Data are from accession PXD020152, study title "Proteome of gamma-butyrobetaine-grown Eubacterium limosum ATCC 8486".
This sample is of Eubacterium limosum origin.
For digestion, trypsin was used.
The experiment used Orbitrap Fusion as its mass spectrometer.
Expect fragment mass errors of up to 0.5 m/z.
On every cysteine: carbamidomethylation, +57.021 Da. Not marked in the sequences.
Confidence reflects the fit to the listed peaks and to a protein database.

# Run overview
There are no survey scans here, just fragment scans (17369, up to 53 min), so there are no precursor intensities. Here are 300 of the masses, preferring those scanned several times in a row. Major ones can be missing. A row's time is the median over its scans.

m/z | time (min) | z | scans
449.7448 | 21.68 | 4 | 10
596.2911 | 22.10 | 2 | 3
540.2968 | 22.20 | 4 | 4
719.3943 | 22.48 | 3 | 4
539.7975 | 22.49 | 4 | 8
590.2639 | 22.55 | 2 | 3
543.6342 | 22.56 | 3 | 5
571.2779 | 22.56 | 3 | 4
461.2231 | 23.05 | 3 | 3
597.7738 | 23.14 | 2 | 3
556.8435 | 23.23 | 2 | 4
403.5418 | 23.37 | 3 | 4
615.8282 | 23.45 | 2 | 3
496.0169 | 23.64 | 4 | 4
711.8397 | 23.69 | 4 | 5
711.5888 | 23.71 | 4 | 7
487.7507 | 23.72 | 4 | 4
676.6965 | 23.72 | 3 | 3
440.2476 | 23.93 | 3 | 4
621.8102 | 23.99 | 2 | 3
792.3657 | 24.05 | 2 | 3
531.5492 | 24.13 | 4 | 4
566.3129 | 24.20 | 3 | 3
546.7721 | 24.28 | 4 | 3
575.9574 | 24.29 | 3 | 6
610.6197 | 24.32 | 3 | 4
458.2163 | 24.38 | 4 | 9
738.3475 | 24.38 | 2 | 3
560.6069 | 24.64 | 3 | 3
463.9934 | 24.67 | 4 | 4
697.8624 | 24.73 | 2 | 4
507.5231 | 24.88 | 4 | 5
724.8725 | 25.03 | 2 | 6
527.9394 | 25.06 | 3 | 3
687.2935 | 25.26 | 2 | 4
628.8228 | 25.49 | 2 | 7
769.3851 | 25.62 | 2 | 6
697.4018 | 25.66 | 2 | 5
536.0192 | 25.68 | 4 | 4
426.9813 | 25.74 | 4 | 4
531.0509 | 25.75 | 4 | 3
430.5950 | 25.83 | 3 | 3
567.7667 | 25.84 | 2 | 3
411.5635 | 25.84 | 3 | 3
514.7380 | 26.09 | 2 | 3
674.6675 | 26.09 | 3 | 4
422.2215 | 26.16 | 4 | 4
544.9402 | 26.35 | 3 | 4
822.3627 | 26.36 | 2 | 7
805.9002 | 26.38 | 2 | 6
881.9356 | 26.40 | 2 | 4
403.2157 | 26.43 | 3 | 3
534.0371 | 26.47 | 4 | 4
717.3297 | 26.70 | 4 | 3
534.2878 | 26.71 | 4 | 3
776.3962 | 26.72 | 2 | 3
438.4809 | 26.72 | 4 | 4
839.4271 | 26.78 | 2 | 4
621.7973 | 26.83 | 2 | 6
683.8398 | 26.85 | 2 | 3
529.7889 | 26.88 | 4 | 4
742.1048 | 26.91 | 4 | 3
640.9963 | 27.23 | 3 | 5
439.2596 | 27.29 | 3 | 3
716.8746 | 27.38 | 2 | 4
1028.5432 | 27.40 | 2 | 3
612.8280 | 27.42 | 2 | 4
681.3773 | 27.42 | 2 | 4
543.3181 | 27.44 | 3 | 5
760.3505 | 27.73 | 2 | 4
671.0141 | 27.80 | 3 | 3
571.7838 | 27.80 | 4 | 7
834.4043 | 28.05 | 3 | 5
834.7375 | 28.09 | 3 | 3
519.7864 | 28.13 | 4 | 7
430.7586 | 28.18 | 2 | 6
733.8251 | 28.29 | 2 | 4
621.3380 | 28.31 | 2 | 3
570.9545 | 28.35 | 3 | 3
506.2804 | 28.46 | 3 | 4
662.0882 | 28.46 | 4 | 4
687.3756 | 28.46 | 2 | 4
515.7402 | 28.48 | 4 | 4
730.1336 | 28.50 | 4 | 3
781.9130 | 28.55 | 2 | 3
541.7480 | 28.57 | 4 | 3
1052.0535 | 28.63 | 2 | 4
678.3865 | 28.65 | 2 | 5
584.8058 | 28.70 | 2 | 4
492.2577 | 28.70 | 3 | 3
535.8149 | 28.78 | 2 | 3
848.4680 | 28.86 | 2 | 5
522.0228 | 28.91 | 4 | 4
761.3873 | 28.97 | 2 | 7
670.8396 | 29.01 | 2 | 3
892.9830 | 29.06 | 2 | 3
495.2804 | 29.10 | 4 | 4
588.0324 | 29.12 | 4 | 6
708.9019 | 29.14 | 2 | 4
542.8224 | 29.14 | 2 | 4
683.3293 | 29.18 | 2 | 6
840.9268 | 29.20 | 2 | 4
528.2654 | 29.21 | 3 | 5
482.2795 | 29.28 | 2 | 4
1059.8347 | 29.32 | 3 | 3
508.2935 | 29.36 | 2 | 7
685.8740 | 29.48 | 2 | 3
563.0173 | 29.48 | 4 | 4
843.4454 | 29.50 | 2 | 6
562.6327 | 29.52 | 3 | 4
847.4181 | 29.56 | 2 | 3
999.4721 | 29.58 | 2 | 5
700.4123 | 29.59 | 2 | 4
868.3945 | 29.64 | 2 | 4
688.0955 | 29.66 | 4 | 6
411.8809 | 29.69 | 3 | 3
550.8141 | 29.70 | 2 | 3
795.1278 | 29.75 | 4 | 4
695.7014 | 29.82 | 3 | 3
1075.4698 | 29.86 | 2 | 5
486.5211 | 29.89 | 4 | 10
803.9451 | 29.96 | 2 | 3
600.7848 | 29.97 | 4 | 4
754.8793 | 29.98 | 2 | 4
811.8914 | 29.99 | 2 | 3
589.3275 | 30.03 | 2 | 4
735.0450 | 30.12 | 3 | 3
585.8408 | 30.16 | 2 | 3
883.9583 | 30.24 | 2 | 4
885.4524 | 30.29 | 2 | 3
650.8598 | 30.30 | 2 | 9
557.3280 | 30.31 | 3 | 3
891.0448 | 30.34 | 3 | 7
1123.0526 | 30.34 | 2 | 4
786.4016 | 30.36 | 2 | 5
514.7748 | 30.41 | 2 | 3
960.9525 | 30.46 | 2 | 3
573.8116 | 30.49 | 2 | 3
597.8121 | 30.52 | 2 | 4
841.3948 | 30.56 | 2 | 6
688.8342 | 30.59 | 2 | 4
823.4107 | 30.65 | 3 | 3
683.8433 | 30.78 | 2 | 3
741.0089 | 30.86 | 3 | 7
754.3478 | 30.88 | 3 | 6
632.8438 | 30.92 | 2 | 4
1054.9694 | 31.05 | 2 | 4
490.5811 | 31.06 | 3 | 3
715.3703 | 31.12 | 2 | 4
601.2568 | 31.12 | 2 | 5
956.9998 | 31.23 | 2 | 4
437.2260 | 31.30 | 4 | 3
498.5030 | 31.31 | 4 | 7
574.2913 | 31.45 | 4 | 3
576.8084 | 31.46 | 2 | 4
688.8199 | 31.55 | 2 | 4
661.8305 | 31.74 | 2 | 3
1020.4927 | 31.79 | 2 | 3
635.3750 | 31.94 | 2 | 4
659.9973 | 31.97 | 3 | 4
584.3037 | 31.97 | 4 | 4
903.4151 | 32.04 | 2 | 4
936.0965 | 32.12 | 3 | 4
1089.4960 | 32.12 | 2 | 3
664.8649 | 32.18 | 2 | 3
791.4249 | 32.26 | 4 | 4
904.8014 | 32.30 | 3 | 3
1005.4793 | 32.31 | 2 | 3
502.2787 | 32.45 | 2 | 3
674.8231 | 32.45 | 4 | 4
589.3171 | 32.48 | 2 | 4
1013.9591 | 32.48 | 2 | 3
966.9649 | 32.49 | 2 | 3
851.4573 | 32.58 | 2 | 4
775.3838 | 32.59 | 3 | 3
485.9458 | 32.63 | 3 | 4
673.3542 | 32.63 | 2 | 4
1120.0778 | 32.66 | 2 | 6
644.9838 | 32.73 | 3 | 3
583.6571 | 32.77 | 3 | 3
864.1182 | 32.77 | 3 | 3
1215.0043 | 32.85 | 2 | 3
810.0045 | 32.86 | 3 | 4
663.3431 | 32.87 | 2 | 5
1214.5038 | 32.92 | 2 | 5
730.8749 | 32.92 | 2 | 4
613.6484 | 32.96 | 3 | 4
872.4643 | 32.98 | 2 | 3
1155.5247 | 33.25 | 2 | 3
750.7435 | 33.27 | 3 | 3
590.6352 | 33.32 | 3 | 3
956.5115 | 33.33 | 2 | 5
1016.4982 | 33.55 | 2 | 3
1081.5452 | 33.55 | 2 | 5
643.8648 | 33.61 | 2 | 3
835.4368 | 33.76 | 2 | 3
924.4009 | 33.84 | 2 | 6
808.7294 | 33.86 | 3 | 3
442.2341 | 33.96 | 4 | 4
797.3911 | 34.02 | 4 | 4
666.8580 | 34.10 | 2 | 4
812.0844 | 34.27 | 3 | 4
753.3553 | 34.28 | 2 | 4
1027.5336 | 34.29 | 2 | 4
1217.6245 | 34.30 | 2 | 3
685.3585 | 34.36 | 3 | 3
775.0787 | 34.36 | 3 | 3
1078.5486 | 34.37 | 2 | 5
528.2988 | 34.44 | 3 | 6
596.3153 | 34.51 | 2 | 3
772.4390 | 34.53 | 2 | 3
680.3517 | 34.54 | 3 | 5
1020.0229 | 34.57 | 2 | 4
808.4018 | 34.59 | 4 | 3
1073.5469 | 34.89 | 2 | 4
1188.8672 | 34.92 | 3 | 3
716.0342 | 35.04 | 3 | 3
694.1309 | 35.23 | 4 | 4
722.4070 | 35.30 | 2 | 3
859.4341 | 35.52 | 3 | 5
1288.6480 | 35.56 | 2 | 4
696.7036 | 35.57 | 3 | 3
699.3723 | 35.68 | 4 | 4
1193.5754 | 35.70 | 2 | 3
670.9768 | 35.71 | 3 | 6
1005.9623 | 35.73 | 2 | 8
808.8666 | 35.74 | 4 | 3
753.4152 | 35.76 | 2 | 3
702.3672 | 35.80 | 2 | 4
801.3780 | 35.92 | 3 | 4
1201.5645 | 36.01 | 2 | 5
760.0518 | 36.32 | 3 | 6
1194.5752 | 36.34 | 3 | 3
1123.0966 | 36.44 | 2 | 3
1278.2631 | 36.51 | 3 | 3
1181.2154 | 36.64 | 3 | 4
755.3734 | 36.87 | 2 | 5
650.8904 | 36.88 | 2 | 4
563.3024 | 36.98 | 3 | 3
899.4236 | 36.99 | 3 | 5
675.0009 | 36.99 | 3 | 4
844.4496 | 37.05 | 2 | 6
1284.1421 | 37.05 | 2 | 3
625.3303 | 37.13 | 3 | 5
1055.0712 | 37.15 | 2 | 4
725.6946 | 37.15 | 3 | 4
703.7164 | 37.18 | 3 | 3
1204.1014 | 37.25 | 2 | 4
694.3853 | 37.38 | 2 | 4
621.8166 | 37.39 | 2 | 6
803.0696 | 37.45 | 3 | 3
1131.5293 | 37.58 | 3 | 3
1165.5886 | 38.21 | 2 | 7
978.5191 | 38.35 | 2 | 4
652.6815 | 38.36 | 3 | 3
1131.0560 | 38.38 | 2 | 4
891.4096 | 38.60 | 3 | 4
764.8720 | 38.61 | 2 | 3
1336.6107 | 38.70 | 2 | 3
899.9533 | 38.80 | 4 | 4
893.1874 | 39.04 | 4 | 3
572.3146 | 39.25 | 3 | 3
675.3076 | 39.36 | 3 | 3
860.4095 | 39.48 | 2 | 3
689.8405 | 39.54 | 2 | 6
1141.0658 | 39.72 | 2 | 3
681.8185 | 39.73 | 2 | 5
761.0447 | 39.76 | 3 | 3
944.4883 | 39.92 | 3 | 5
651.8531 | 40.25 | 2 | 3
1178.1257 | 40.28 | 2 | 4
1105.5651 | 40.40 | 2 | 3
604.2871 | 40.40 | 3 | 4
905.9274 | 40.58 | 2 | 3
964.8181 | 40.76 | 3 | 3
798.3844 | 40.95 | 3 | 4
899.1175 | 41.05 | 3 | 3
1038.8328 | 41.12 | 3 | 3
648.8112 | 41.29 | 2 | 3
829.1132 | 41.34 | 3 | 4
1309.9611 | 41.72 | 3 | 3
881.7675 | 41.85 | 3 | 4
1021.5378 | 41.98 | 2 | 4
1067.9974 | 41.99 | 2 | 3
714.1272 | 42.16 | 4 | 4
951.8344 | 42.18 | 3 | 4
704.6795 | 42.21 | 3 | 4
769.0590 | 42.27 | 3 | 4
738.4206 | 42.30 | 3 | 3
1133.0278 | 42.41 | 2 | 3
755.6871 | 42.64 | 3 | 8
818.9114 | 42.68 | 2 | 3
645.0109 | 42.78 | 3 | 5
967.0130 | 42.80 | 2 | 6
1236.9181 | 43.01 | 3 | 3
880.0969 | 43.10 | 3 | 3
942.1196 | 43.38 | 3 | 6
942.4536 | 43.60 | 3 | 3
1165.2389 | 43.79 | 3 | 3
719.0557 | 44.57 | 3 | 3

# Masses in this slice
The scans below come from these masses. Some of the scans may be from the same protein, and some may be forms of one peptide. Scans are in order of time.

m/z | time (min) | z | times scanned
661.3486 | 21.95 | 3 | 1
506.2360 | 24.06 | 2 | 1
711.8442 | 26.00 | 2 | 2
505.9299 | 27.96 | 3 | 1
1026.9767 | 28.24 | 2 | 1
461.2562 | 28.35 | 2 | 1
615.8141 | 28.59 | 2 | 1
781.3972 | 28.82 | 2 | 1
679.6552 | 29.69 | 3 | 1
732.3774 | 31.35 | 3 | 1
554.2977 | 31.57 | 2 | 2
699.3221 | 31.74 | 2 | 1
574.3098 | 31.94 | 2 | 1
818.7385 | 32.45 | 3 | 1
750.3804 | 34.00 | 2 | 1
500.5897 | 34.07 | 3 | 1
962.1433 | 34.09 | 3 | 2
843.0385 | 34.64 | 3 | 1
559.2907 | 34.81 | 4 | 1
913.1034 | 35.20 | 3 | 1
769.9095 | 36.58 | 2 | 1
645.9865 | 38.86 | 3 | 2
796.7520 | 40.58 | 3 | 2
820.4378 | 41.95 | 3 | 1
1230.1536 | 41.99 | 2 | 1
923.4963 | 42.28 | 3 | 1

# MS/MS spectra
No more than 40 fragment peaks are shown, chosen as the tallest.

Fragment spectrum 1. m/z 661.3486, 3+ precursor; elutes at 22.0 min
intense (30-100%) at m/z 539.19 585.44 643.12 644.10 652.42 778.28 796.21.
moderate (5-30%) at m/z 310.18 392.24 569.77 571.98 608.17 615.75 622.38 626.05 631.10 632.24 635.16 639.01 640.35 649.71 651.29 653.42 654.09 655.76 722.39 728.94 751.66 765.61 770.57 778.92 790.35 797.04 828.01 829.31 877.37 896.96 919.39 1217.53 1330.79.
Proposed peptides: {"EVVVVDQVADYLIFNMK": "near certain"}
Interpreted peaks: b3-H2O 310.18; y3 392.24; y4 539.19; y5 652.42; y5 M+1 653.42; prec-H2O+++ 655.76; b13++ 722.39; y12++ 728.94; y6 765.61; y13++ 778.28; b14++ 796.21; y14++ 828.01; y15++ 877.37; b11 1217.53; b12 1330.79

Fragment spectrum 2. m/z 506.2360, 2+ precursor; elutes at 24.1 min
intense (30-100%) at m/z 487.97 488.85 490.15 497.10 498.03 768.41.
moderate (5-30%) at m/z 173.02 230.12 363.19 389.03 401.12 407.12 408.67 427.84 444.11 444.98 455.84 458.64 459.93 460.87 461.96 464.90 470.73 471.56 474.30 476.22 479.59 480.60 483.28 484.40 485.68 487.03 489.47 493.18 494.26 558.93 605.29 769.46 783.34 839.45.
Proposed peptides: {"N(deam)GAYEITDK": "very likely"}
Interpreted peaks: b2 173.02; y3 363.19; b4 407.12; y4 476.22; prec-H2O++ 497.10; y5 605.29; y6 768.41; y6 M+1 769.46; y7 839.45

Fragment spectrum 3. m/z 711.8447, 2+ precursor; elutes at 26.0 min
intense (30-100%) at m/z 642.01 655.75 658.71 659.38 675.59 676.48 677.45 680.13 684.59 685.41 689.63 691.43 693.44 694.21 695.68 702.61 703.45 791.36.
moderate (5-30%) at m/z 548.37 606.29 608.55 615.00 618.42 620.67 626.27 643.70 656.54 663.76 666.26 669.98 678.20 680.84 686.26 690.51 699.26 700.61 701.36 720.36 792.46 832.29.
Proposed peptides: unidentified

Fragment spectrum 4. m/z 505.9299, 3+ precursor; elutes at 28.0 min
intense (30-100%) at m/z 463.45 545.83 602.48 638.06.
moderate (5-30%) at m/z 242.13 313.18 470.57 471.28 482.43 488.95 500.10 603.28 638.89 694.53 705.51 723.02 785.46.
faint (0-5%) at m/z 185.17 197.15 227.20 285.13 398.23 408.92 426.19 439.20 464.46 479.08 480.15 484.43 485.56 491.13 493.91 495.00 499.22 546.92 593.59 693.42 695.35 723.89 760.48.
Proposed peptides: {"AGLALNCHIANFSK": "near certain"}
Interpreted peaks: b3 242.13; b4 313.18; a5 398.23; b5 426.19; y12+++ 463.45; y13+++ 482.43; y8++ 488.95; prec-H2O+++ 500.10; y9++ 545.83; y10++ 602.48; y11++ 638.06; y12++ 694.53; y13++ 723.02

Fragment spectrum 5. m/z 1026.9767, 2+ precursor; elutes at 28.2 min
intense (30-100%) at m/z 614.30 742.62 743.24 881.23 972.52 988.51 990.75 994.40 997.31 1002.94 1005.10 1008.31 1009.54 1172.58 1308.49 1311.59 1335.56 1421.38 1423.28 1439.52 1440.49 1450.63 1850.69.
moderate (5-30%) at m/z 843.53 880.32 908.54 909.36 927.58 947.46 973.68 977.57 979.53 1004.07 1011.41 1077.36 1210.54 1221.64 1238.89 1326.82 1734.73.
Proposed peptides: {"VM(ox)DQIDYAEETGAPVVDGK": "near certain"}
Interpreted peaks: y6 614.30; y9 843.53; b7 881.23; y10 972.52; y10 M+1 973.68; y18++ 977.57; y12 1172.58; b10 1210.54; b11 1311.59; y13 1335.56; b13 1439.52; b13 M+1 1440.49; y14 1450.63; b16 1734.73

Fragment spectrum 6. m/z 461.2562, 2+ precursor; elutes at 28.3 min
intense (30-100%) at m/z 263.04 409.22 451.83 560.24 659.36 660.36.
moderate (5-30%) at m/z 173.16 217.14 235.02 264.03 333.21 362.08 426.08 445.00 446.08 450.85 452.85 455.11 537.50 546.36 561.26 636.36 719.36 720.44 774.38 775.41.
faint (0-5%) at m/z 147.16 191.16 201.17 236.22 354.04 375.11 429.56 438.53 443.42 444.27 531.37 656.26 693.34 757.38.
Proposed peptides: {"FDVNLSVK": "near certain"}
Interpreted peaks: y1 147.16; a2 235.02; b2 263.04; y3 333.21; b3 362.08; y4 446.08; prec-H2O++ 451.83; y5 560.24; y5 M+1 561.26; y6 659.36; y6 M+1 660.36; y7 774.38

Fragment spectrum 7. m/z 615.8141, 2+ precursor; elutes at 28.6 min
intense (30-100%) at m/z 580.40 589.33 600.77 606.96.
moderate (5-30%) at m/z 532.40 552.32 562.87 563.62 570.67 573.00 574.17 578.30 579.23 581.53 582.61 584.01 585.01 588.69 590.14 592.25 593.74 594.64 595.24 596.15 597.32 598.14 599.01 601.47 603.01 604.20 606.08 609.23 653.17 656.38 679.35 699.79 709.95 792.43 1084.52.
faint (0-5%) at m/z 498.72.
Proposed peptides: {"AYGFLTGQVM(ox)K": "near certain"}
Interpreted peaks: y9++ 498.72; b5 552.32; y5 578.30; y10++ 580.40; prec-H2O++ 606.96; y6 679.35; y7 792.43; b10 1084.52

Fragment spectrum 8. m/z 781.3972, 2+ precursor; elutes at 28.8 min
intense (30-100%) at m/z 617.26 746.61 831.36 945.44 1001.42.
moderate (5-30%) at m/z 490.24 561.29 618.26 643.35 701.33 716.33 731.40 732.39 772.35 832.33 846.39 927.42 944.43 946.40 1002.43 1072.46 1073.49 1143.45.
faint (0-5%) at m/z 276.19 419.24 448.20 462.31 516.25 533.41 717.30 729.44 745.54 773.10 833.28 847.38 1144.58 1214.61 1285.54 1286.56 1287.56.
Proposed peptides: {"YIAAAAGLDVPEDTR": "near certain"}
Interpreted peaks: y2 276.19; b4 419.24; a5 462.31; b5 490.24; a6 533.41; b6 561.29; y5 617.26; y13++ 643.35; y6 716.33; y6 M+1 717.30; b8 731.40; b8 M+1 732.39; prec-H2O++ 772.35; y7 831.36; y7 M+1 832.33; b9 846.39; b9 M+1 847.38; b10-H2O or y8-NH3 927.42; y8 944.43; b10 945.44; b10 M+1 946.40; y9 1001.42; y9 M+1 1002.43; y10 1072.46; y10 M+1 1073.49; y11 1143.45; y11 M+1 1144.58; y12 1214.61; y13 1285.54; b13 1286.56; b13 M+1 1287.56

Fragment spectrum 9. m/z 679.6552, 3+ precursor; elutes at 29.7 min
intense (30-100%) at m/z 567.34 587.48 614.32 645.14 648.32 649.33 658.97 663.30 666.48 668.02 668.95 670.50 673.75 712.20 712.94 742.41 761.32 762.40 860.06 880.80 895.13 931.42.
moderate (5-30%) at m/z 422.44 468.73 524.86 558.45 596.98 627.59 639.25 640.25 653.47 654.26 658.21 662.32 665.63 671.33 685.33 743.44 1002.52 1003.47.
Proposed peptides: {"VMDQIDYAEETGAPVVDGK": "very likely"}
Interpreted peaks: y9++ 422.44; b8++ 468.73; y6 614.32; b11-H2O++ 639.25; b11++ 648.32; b12-H2O++ or y13++ 668.02; prec-H2O+++ 673.75; y7 685.33; b13++ 712.20; y8 742.41; y8 M+1 743.44; b14++ 761.32; b16++ 860.06

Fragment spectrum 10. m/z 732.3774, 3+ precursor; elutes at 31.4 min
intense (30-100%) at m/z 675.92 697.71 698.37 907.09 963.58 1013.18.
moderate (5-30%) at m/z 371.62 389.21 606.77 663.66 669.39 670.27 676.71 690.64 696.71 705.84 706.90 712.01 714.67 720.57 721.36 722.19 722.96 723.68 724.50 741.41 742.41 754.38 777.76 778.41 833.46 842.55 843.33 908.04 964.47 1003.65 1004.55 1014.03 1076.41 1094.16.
Proposed peptides: {"AVVLEEIDNLHGTGSIEVDGK": "near certain"}
Interpreted peaks: y12++ 606.77; y13++ 663.66; y19+++ 675.92; b13++ 696.71; y14++ 721.36; b7 754.38; y15++ 777.76; y16-H2O++ 833.46; y16++ 842.55; y17++ 907.09; y18++ 963.58; y19++ 1013.18

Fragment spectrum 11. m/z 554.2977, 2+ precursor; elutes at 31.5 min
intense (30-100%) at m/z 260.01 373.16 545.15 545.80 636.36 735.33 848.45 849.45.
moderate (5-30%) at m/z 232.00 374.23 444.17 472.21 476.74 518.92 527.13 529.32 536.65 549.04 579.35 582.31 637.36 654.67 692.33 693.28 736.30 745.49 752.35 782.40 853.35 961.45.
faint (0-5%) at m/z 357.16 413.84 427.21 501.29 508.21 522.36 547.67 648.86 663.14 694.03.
Proposed peptides: {"CVLVGGFDIK": "near certain"}
Interpreted peaks: a2 232.00; b2 or y2 260.01; y3-H2O 357.16; b3 373.16; b3 M+1 374.23; a4 444.17; b4 472.21; a5 501.29; y4 522.36; b5 529.32; prec-H2O++ 545.15; y5 579.35; y6 636.36; y6 M+1 637.36; y7 735.33; y7 M+1 736.30; y8 848.45; y8 M+1 849.45; b9 961.45

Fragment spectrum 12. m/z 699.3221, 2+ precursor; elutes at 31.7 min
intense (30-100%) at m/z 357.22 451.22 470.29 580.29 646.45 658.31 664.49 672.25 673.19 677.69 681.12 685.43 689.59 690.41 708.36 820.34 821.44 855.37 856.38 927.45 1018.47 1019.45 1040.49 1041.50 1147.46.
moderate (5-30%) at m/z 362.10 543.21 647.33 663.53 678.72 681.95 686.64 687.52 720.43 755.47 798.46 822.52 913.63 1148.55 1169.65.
Proposed peptides: {"YSEYFQEYLR": "near certain"}
Interpreted peaks: b3-H2O 362.10; y3 451.22; b4 543.21; y4 580.29; b5-H2O 672.25; prec-H2O++ 690.41; y5 708.36; y6 855.37; y6 M+1 856.38; y7 1018.47; y7 M+1 1019.45; y8 1147.46; y8 M+1 1148.55

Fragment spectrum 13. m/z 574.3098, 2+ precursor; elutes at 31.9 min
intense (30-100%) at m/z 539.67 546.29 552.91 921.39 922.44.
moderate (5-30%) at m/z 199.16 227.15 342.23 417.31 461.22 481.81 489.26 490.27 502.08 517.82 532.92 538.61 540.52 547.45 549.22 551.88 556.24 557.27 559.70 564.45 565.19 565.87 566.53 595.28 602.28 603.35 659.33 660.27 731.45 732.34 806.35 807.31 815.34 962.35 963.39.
Proposed peptides: {"LLDFLENQR": "near certain"}
Interpreted peaks: a2 199.16; b2 227.15; b3 342.23; y3 417.31; y7++ or a4 461.22; b4 489.26; b4 M+1 490.27; y8++ 517.82; y4 546.29; prec-H2O++ 565.19; b5 602.28; b5 M+1 603.35; y5 659.33; y5 M+1 660.27; b6 731.45; b6 M+1 732.34; y6 806.35; y6 M+1 807.31; y7 921.39; y7 M+1 922.44

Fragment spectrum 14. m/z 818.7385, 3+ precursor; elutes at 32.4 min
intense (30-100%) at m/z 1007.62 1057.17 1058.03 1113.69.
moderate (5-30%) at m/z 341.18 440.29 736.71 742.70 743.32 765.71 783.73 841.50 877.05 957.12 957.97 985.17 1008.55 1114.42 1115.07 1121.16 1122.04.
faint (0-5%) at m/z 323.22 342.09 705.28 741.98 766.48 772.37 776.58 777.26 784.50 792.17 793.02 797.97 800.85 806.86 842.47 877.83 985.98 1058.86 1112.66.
Proposed peptides: {"NLIVTCANPTIEAANEMMVHPK as its M+1 isotope": "very likely"}
Interpreted peaks: b3-H2O 323.22; b3 341.18; b4 440.29; y20+++ or y6 742.70; b7 772.37; b15++ 792.17; y15++ 841.50; y16++ 877.05; y17++ 957.12; y8 985.17; y8 M+1 985.98; y18++ 1007.62; y19++ 1057.17; y20++ 1113.69

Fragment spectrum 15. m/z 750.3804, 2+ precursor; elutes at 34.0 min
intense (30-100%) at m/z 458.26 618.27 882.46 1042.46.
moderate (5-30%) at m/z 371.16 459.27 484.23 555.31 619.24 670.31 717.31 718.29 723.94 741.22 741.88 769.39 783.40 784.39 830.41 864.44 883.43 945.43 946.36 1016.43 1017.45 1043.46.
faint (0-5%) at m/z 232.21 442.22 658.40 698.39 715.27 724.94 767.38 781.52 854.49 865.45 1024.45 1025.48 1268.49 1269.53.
Proposed peptides: {"AIDALADLVCPEGR": "near certain"}
Interpreted peaks: y2 232.21; b4 371.16; y4 458.26; y4 M+1 459.27; b5 484.23; b6 555.31; y5 618.27; y5 M+1 619.24; y12++ 658.40; b7 670.31; y6 717.31; y6 M+1 718.29; prec-H2O++ 741.22; b8 783.40; b8 M+1 784.39; y7 830.41; a9 854.49; b9-H2O 864.44; b9 882.46; b9 M+1 883.43; y8 945.43; y8 M+1 946.36; y9 1016.43; y9 M+1 1017.45; b10-H2O 1024.45; b10 1042.46; b10 M+1 1043.46; b12 1268.49; b12 M+1 1269.53

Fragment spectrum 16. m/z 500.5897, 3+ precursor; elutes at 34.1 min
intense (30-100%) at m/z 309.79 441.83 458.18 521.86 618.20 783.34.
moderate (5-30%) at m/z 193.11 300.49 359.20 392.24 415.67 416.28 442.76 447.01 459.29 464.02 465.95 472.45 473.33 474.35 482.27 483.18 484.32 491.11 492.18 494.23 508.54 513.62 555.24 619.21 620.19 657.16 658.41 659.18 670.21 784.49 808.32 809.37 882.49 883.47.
The same neutral mass as scan 15, at another charge and at about the same time. Recurring here: scan 15's b5, b6, b7, b8, b9, y4, y5 and y12++.
Proposed peptides: {"AIDALADLVCPEGR": "near certain"}
Interpreted peaks: y5++ 309.79; y6++ 359.20; b8++ 392.24; y7++ 415.67; b9++ 441.83; y4 458.18; y4 M+1 459.29; y8-H2O++ 464.02; y8++ 473.33; b5 484.32; y9++ 508.54; b10++ 521.86; b6 555.24; y5 618.20; y5 M+1 619.21; y12++ 658.41; b7 670.21; b8 783.34; b8 M+1 784.49; b9 882.49

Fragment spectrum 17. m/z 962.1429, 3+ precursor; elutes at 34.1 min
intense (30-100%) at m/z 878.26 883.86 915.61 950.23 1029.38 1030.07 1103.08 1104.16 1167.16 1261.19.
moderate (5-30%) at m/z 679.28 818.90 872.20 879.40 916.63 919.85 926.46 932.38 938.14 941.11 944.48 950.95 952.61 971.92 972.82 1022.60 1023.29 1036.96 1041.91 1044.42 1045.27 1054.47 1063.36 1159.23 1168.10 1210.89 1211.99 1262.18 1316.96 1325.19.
Proposed peptides: {"AYQTSQFDLPICTGGVVDIEVEGEKK as its M+1 isotope": "very likely"}
Interpreted peaks: b6 679.28; y24+++ 883.86; y17++ 915.61; b17++ 919.85; y18++ 971.92; y19++ 1029.38; b9 1054.47; y20++ 1103.08; y21++ 1167.16; y22++ 1210.89; y23++ 1261.19; y24++ 1325.19

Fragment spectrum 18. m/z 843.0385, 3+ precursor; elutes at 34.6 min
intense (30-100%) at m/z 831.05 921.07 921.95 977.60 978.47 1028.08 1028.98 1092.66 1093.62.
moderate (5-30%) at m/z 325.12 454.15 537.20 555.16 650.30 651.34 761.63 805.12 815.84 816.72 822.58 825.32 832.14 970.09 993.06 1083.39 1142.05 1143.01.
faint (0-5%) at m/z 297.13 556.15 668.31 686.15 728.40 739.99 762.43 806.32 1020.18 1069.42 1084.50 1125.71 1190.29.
Proposed peptides: {"ENVETICAMVVEESGMGNYEHK as its M+1 isotope": "very likely"}
Interpreted peaks: b3-H2O 325.12; b4-H2O 454.15; y14+++ 537.20; b5-H2O or y15-H2O+++ 555.16; b6-H2O 668.31; y13++ 739.99; b15-H2O++ 815.84; y16++ 921.07; y17++ 977.60; y18++ 1028.08; y19++ 1092.66; y20++ 1142.05

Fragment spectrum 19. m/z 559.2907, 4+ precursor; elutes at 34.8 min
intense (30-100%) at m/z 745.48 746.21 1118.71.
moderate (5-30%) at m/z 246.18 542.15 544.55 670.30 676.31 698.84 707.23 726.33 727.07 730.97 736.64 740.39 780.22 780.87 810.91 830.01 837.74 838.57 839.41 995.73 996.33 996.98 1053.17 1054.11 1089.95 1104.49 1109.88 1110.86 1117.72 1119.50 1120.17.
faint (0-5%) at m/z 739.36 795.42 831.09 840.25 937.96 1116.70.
Proposed peptides: no confident match

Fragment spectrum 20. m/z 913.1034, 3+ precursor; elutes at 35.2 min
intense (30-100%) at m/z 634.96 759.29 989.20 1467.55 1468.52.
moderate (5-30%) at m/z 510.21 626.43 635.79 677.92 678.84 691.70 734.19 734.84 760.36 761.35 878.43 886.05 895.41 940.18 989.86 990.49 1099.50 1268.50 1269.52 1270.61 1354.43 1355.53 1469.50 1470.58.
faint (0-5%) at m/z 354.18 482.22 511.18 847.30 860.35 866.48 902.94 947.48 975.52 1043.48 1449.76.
Proposed peptides: not identified

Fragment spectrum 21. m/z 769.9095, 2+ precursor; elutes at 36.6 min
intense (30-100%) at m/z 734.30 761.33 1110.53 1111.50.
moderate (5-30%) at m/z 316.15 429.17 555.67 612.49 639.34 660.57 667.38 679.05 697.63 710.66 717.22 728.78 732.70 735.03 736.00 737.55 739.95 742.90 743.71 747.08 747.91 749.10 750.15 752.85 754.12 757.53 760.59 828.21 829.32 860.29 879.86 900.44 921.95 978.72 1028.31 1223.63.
Proposed peptides: {"SDILPIAQYYLDK": "very likely"}
Interpreted peaks: b3 316.15; b4 429.17; y9++ 555.67; y10++ 612.49; b6 639.34; prec-H2O++ 761.33; y6 829.32; y7 900.44; y9 1110.53; y9 M+1 1111.50; y10 1223.63

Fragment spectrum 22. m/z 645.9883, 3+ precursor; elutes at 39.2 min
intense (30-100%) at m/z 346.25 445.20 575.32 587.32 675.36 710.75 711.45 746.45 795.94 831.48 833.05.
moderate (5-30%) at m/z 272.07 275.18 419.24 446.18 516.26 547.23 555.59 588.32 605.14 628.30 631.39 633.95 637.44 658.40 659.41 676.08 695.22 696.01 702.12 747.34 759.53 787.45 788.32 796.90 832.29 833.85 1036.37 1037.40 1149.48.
Proposed peptides: {"DGVFQTMDAAIEAAAVAQK": "near certain"}
Interpreted peaks: b3 272.07; y2 275.18; y3 346.25; b4 419.24; y4 445.20; y4 M+1 446.18; y5 516.26; b5 547.23; b11++ 575.32; y6 587.32; y6 M+1 588.32; y7 658.40; y7 M+1 659.41; b13++ 675.36; y14++ 695.22; b14++ 710.75; b15++ 746.45; y15++ 759.53; y8 787.45; y8 M+1 788.32; b16++ 795.94; b17++ 831.48; y16++ 833.05; b10 1036.37; b10 M+1 1037.40; b11 1149.48

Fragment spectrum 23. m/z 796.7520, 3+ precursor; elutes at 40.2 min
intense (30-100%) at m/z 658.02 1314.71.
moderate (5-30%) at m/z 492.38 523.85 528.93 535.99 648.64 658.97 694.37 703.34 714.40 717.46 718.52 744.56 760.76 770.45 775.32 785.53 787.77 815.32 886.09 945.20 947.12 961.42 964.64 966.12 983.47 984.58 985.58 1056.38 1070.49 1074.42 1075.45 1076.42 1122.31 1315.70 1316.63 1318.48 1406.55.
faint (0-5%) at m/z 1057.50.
Proposed peptides: {"EKELSMENIPFSPAELAELLK": "very likely"}
Interpreted peaks: y9++ 492.38; y10++ 535.99; y12++ 658.02; b12-H2O++ 694.37; b12++ 703.34; y13++ 714.40; b14++ 787.77; y7 815.32; y17++ 945.20; b8 961.42; y9 983.47; y9 M+1 984.58; y10 1070.49; b9 1074.42; b9 M+1 1075.45; y12 1314.71; y12 M+1 1315.70; b11 1318.48

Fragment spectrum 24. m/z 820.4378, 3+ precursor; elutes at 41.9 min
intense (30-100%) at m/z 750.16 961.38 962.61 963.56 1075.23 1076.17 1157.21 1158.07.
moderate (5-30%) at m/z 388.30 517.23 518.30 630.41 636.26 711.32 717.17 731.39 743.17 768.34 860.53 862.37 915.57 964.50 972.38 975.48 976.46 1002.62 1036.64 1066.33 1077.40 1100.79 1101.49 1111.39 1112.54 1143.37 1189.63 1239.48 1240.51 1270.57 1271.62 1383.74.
Proposed peptides: {"YFPEPDLVPIVITDETIEQIK": "near certain"}
Interpreted peaks: y3 388.30; y4 517.23; y4 M+1 518.30; y5 630.41; y6 731.39; b13++ 743.17; y13++ 750.16; y7 860.53; b7 862.37; b16++ 915.57; b8 961.38; b17++ 972.38; y8 975.48; b18++ 1036.64; y19++ 1075.23; b19++ 1100.79; b20++ 1157.21; y10 1189.63; b11 1270.57; b12 1383.74

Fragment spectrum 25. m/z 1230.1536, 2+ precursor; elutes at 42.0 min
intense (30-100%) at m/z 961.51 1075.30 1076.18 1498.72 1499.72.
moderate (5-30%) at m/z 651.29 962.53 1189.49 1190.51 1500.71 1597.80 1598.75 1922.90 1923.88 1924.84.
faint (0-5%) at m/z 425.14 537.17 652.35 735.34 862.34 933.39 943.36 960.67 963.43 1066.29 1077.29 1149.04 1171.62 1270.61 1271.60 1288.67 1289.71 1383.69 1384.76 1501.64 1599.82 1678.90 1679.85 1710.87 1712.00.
Same neutral mass as scan 24, in a different charge state and at about the same time. The peaks in common include scan 24's b7, b8, y10 and y19++.
Proposed peptides: {"YFPEPDLVPIVITDETIEQIK": "near certain"}
Interpreted peaks: b4 537.17; b7 862.34; a8 933.39; b8-H2O 943.36; b8 961.51; b8 M+1 962.53; y19++ 1075.30; y10 1189.49; y10 M+1 1190.51; y11 1288.67; y11 M+1 1289.71; y13 1498.72; y13 M+1 1499.72; y14 1597.80; y14 M+1 1598.75; y17 1922.90; y17 M+1 1923.88

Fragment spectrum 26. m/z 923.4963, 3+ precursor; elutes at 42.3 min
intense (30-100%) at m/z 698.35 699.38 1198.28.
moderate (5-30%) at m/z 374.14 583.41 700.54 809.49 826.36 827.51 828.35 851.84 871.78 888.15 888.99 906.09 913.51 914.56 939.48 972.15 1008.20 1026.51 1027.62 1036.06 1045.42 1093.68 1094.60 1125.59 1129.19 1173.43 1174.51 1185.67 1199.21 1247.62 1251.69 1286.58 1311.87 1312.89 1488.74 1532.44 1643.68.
Proposed peptides: {"GLVELADGGTLFLDEIGELQPNIQVK": "very likely"}
Interpreted peaks: y3 374.14; b6 or y5-H2O 583.41; y6 or b7 698.35; y7-NH3 809.49; y7 826.36; y7 M+1 827.51; y15++ 871.78; b10 913.51; b10 M+1 914.56; y8 939.48; b19++ 972.15; b11 1026.51; b11 M+1 1027.62; y19++ or b20++ 1036.06; y20++ 1093.68; y10 1125.59; y21++ 1129.19; b12 1173.43; b12 M+1 1174.51; y22++ 1185.67; b23++ 1198.28; b13 1286.58; b25++ 1311.87; b16 1643.68

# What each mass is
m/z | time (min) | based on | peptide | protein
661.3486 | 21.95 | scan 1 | EVVVVDQVADYLIFNMK | Aldehyde dehydrogenase EutE (A0AAC9QY97)
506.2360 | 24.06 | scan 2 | N(deam)GAYEITDK | Aldehyde dehydrogenase EutE (A0AAC9QY97)
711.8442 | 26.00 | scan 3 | unknown | -
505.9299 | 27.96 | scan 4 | AGLALNCHIANFSK | gatB
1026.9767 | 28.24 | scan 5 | VM(ox)DQIDYAEETGAPVVDGK | Aldehyde dehydrogenase EutE (A0AAC9QY97)
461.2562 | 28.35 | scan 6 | FDVNLSVK | gatB
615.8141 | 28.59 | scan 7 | AYGFLTGQVM(ox)K | gatB
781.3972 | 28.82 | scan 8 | YIAAAAGLDVPEDTR | Aldehyde dehydrogenase EutE (A0AAC9QY97)
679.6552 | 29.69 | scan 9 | VMDQIDYAEETGAPVVDGK | Aldehyde dehydrogenase EutE (A0AAC9QY97)
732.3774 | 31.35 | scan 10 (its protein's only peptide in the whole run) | AVVLEEIDNLHGTGSIEVDGK | NfeD family protein (A0ABT5UQA0) (rests on one peptide)
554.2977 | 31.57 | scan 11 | CVLVGGFDIK | Aldehyde dehydrogenase EutE (A0AAC9QY97)
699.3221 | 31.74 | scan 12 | YSEYFQEYLR | HTH-type transcriptional regulatory protein TyrR (A0ABT5UVC1)
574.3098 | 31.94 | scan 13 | LLDFLENQR | HTH-type transcriptional regulatory protein TyrR (A0ABT5UVC1)
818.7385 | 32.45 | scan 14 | NLIVTCANPTIEAANEMMVHPK as its M+1 isotope | Aldehyde dehydrogenase EutE (A0AAC9QY97)
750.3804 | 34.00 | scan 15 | AIDALADLVCPEGR | Aldehyde dehydrogenase EutE (A0AAC9QY97)
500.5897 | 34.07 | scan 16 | AIDALADLVCPEGR | Aldehyde dehydrogenase EutE (A0AAC9QY97)
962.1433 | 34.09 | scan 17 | AYQTSQFDLPICTGGVVDIEVEGEKK as its M+1 isotope | gatB
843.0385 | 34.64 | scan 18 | ENVETICAMVVEESGMGNYEHK as its M+1 isotope | Aldehyde dehydrogenase EutE (A0AAC9QY97)
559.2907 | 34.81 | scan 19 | unknown | -
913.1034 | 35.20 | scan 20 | unknown | -
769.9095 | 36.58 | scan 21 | SDILPIAQYYLDK | HTH-type transcriptional regulatory protein TyrR (A0ABT5UVC1)
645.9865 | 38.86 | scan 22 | DGVFQTMDAAIEAAAVAQK | Aldehyde dehydrogenase EutE (A0AAC9QY97)
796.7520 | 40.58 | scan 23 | EKELSMENIPFSPAELAELLK | gatB
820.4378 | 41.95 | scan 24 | YFPEPDLVPIVITDETIEQIK | gatB
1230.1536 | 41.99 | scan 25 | YFPEPDLVPIVITDETIEQIK | gatB
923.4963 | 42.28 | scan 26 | GLVELADGGTLFLDEIGELQPNIQVK | HTH-type transcriptional regulatory protein TyrR (A0ABT5UVC1)

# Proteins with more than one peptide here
- Scans 1, 2, 5, 8, 9, 11, 14, 15, 16, 18 and 22: 9 peptides of Aldehyde dehydrogenase EutE (B2M23_06190, A0AAC9QY97). These scans cover residues 13-50, 75-96, 193-214, 279-295, 297-305, 307-320, 332-346 and 458-467 of its 467 residues.
- Scans 4, 6, 7, 17, 23, 24 and 25: 6 peptides of Aspartyl/glutamyl-tRNA(Asn/Gln) amidotransferase subunit B (gatB, A0AAC9QV56). These scans cover residues 62-75, 89-114, 192-199, 270-290, 355-375 and 444-454 of its 479 residues.
- Scans 12, 13, 21 and 26: 4 peptides of HTH-type transcriptional regulatory protein TyrR (PTZ04_21940, A0ABT5UVC1). These scans cover residues 7-16, 246-280 and 336-348 of its 478 residues.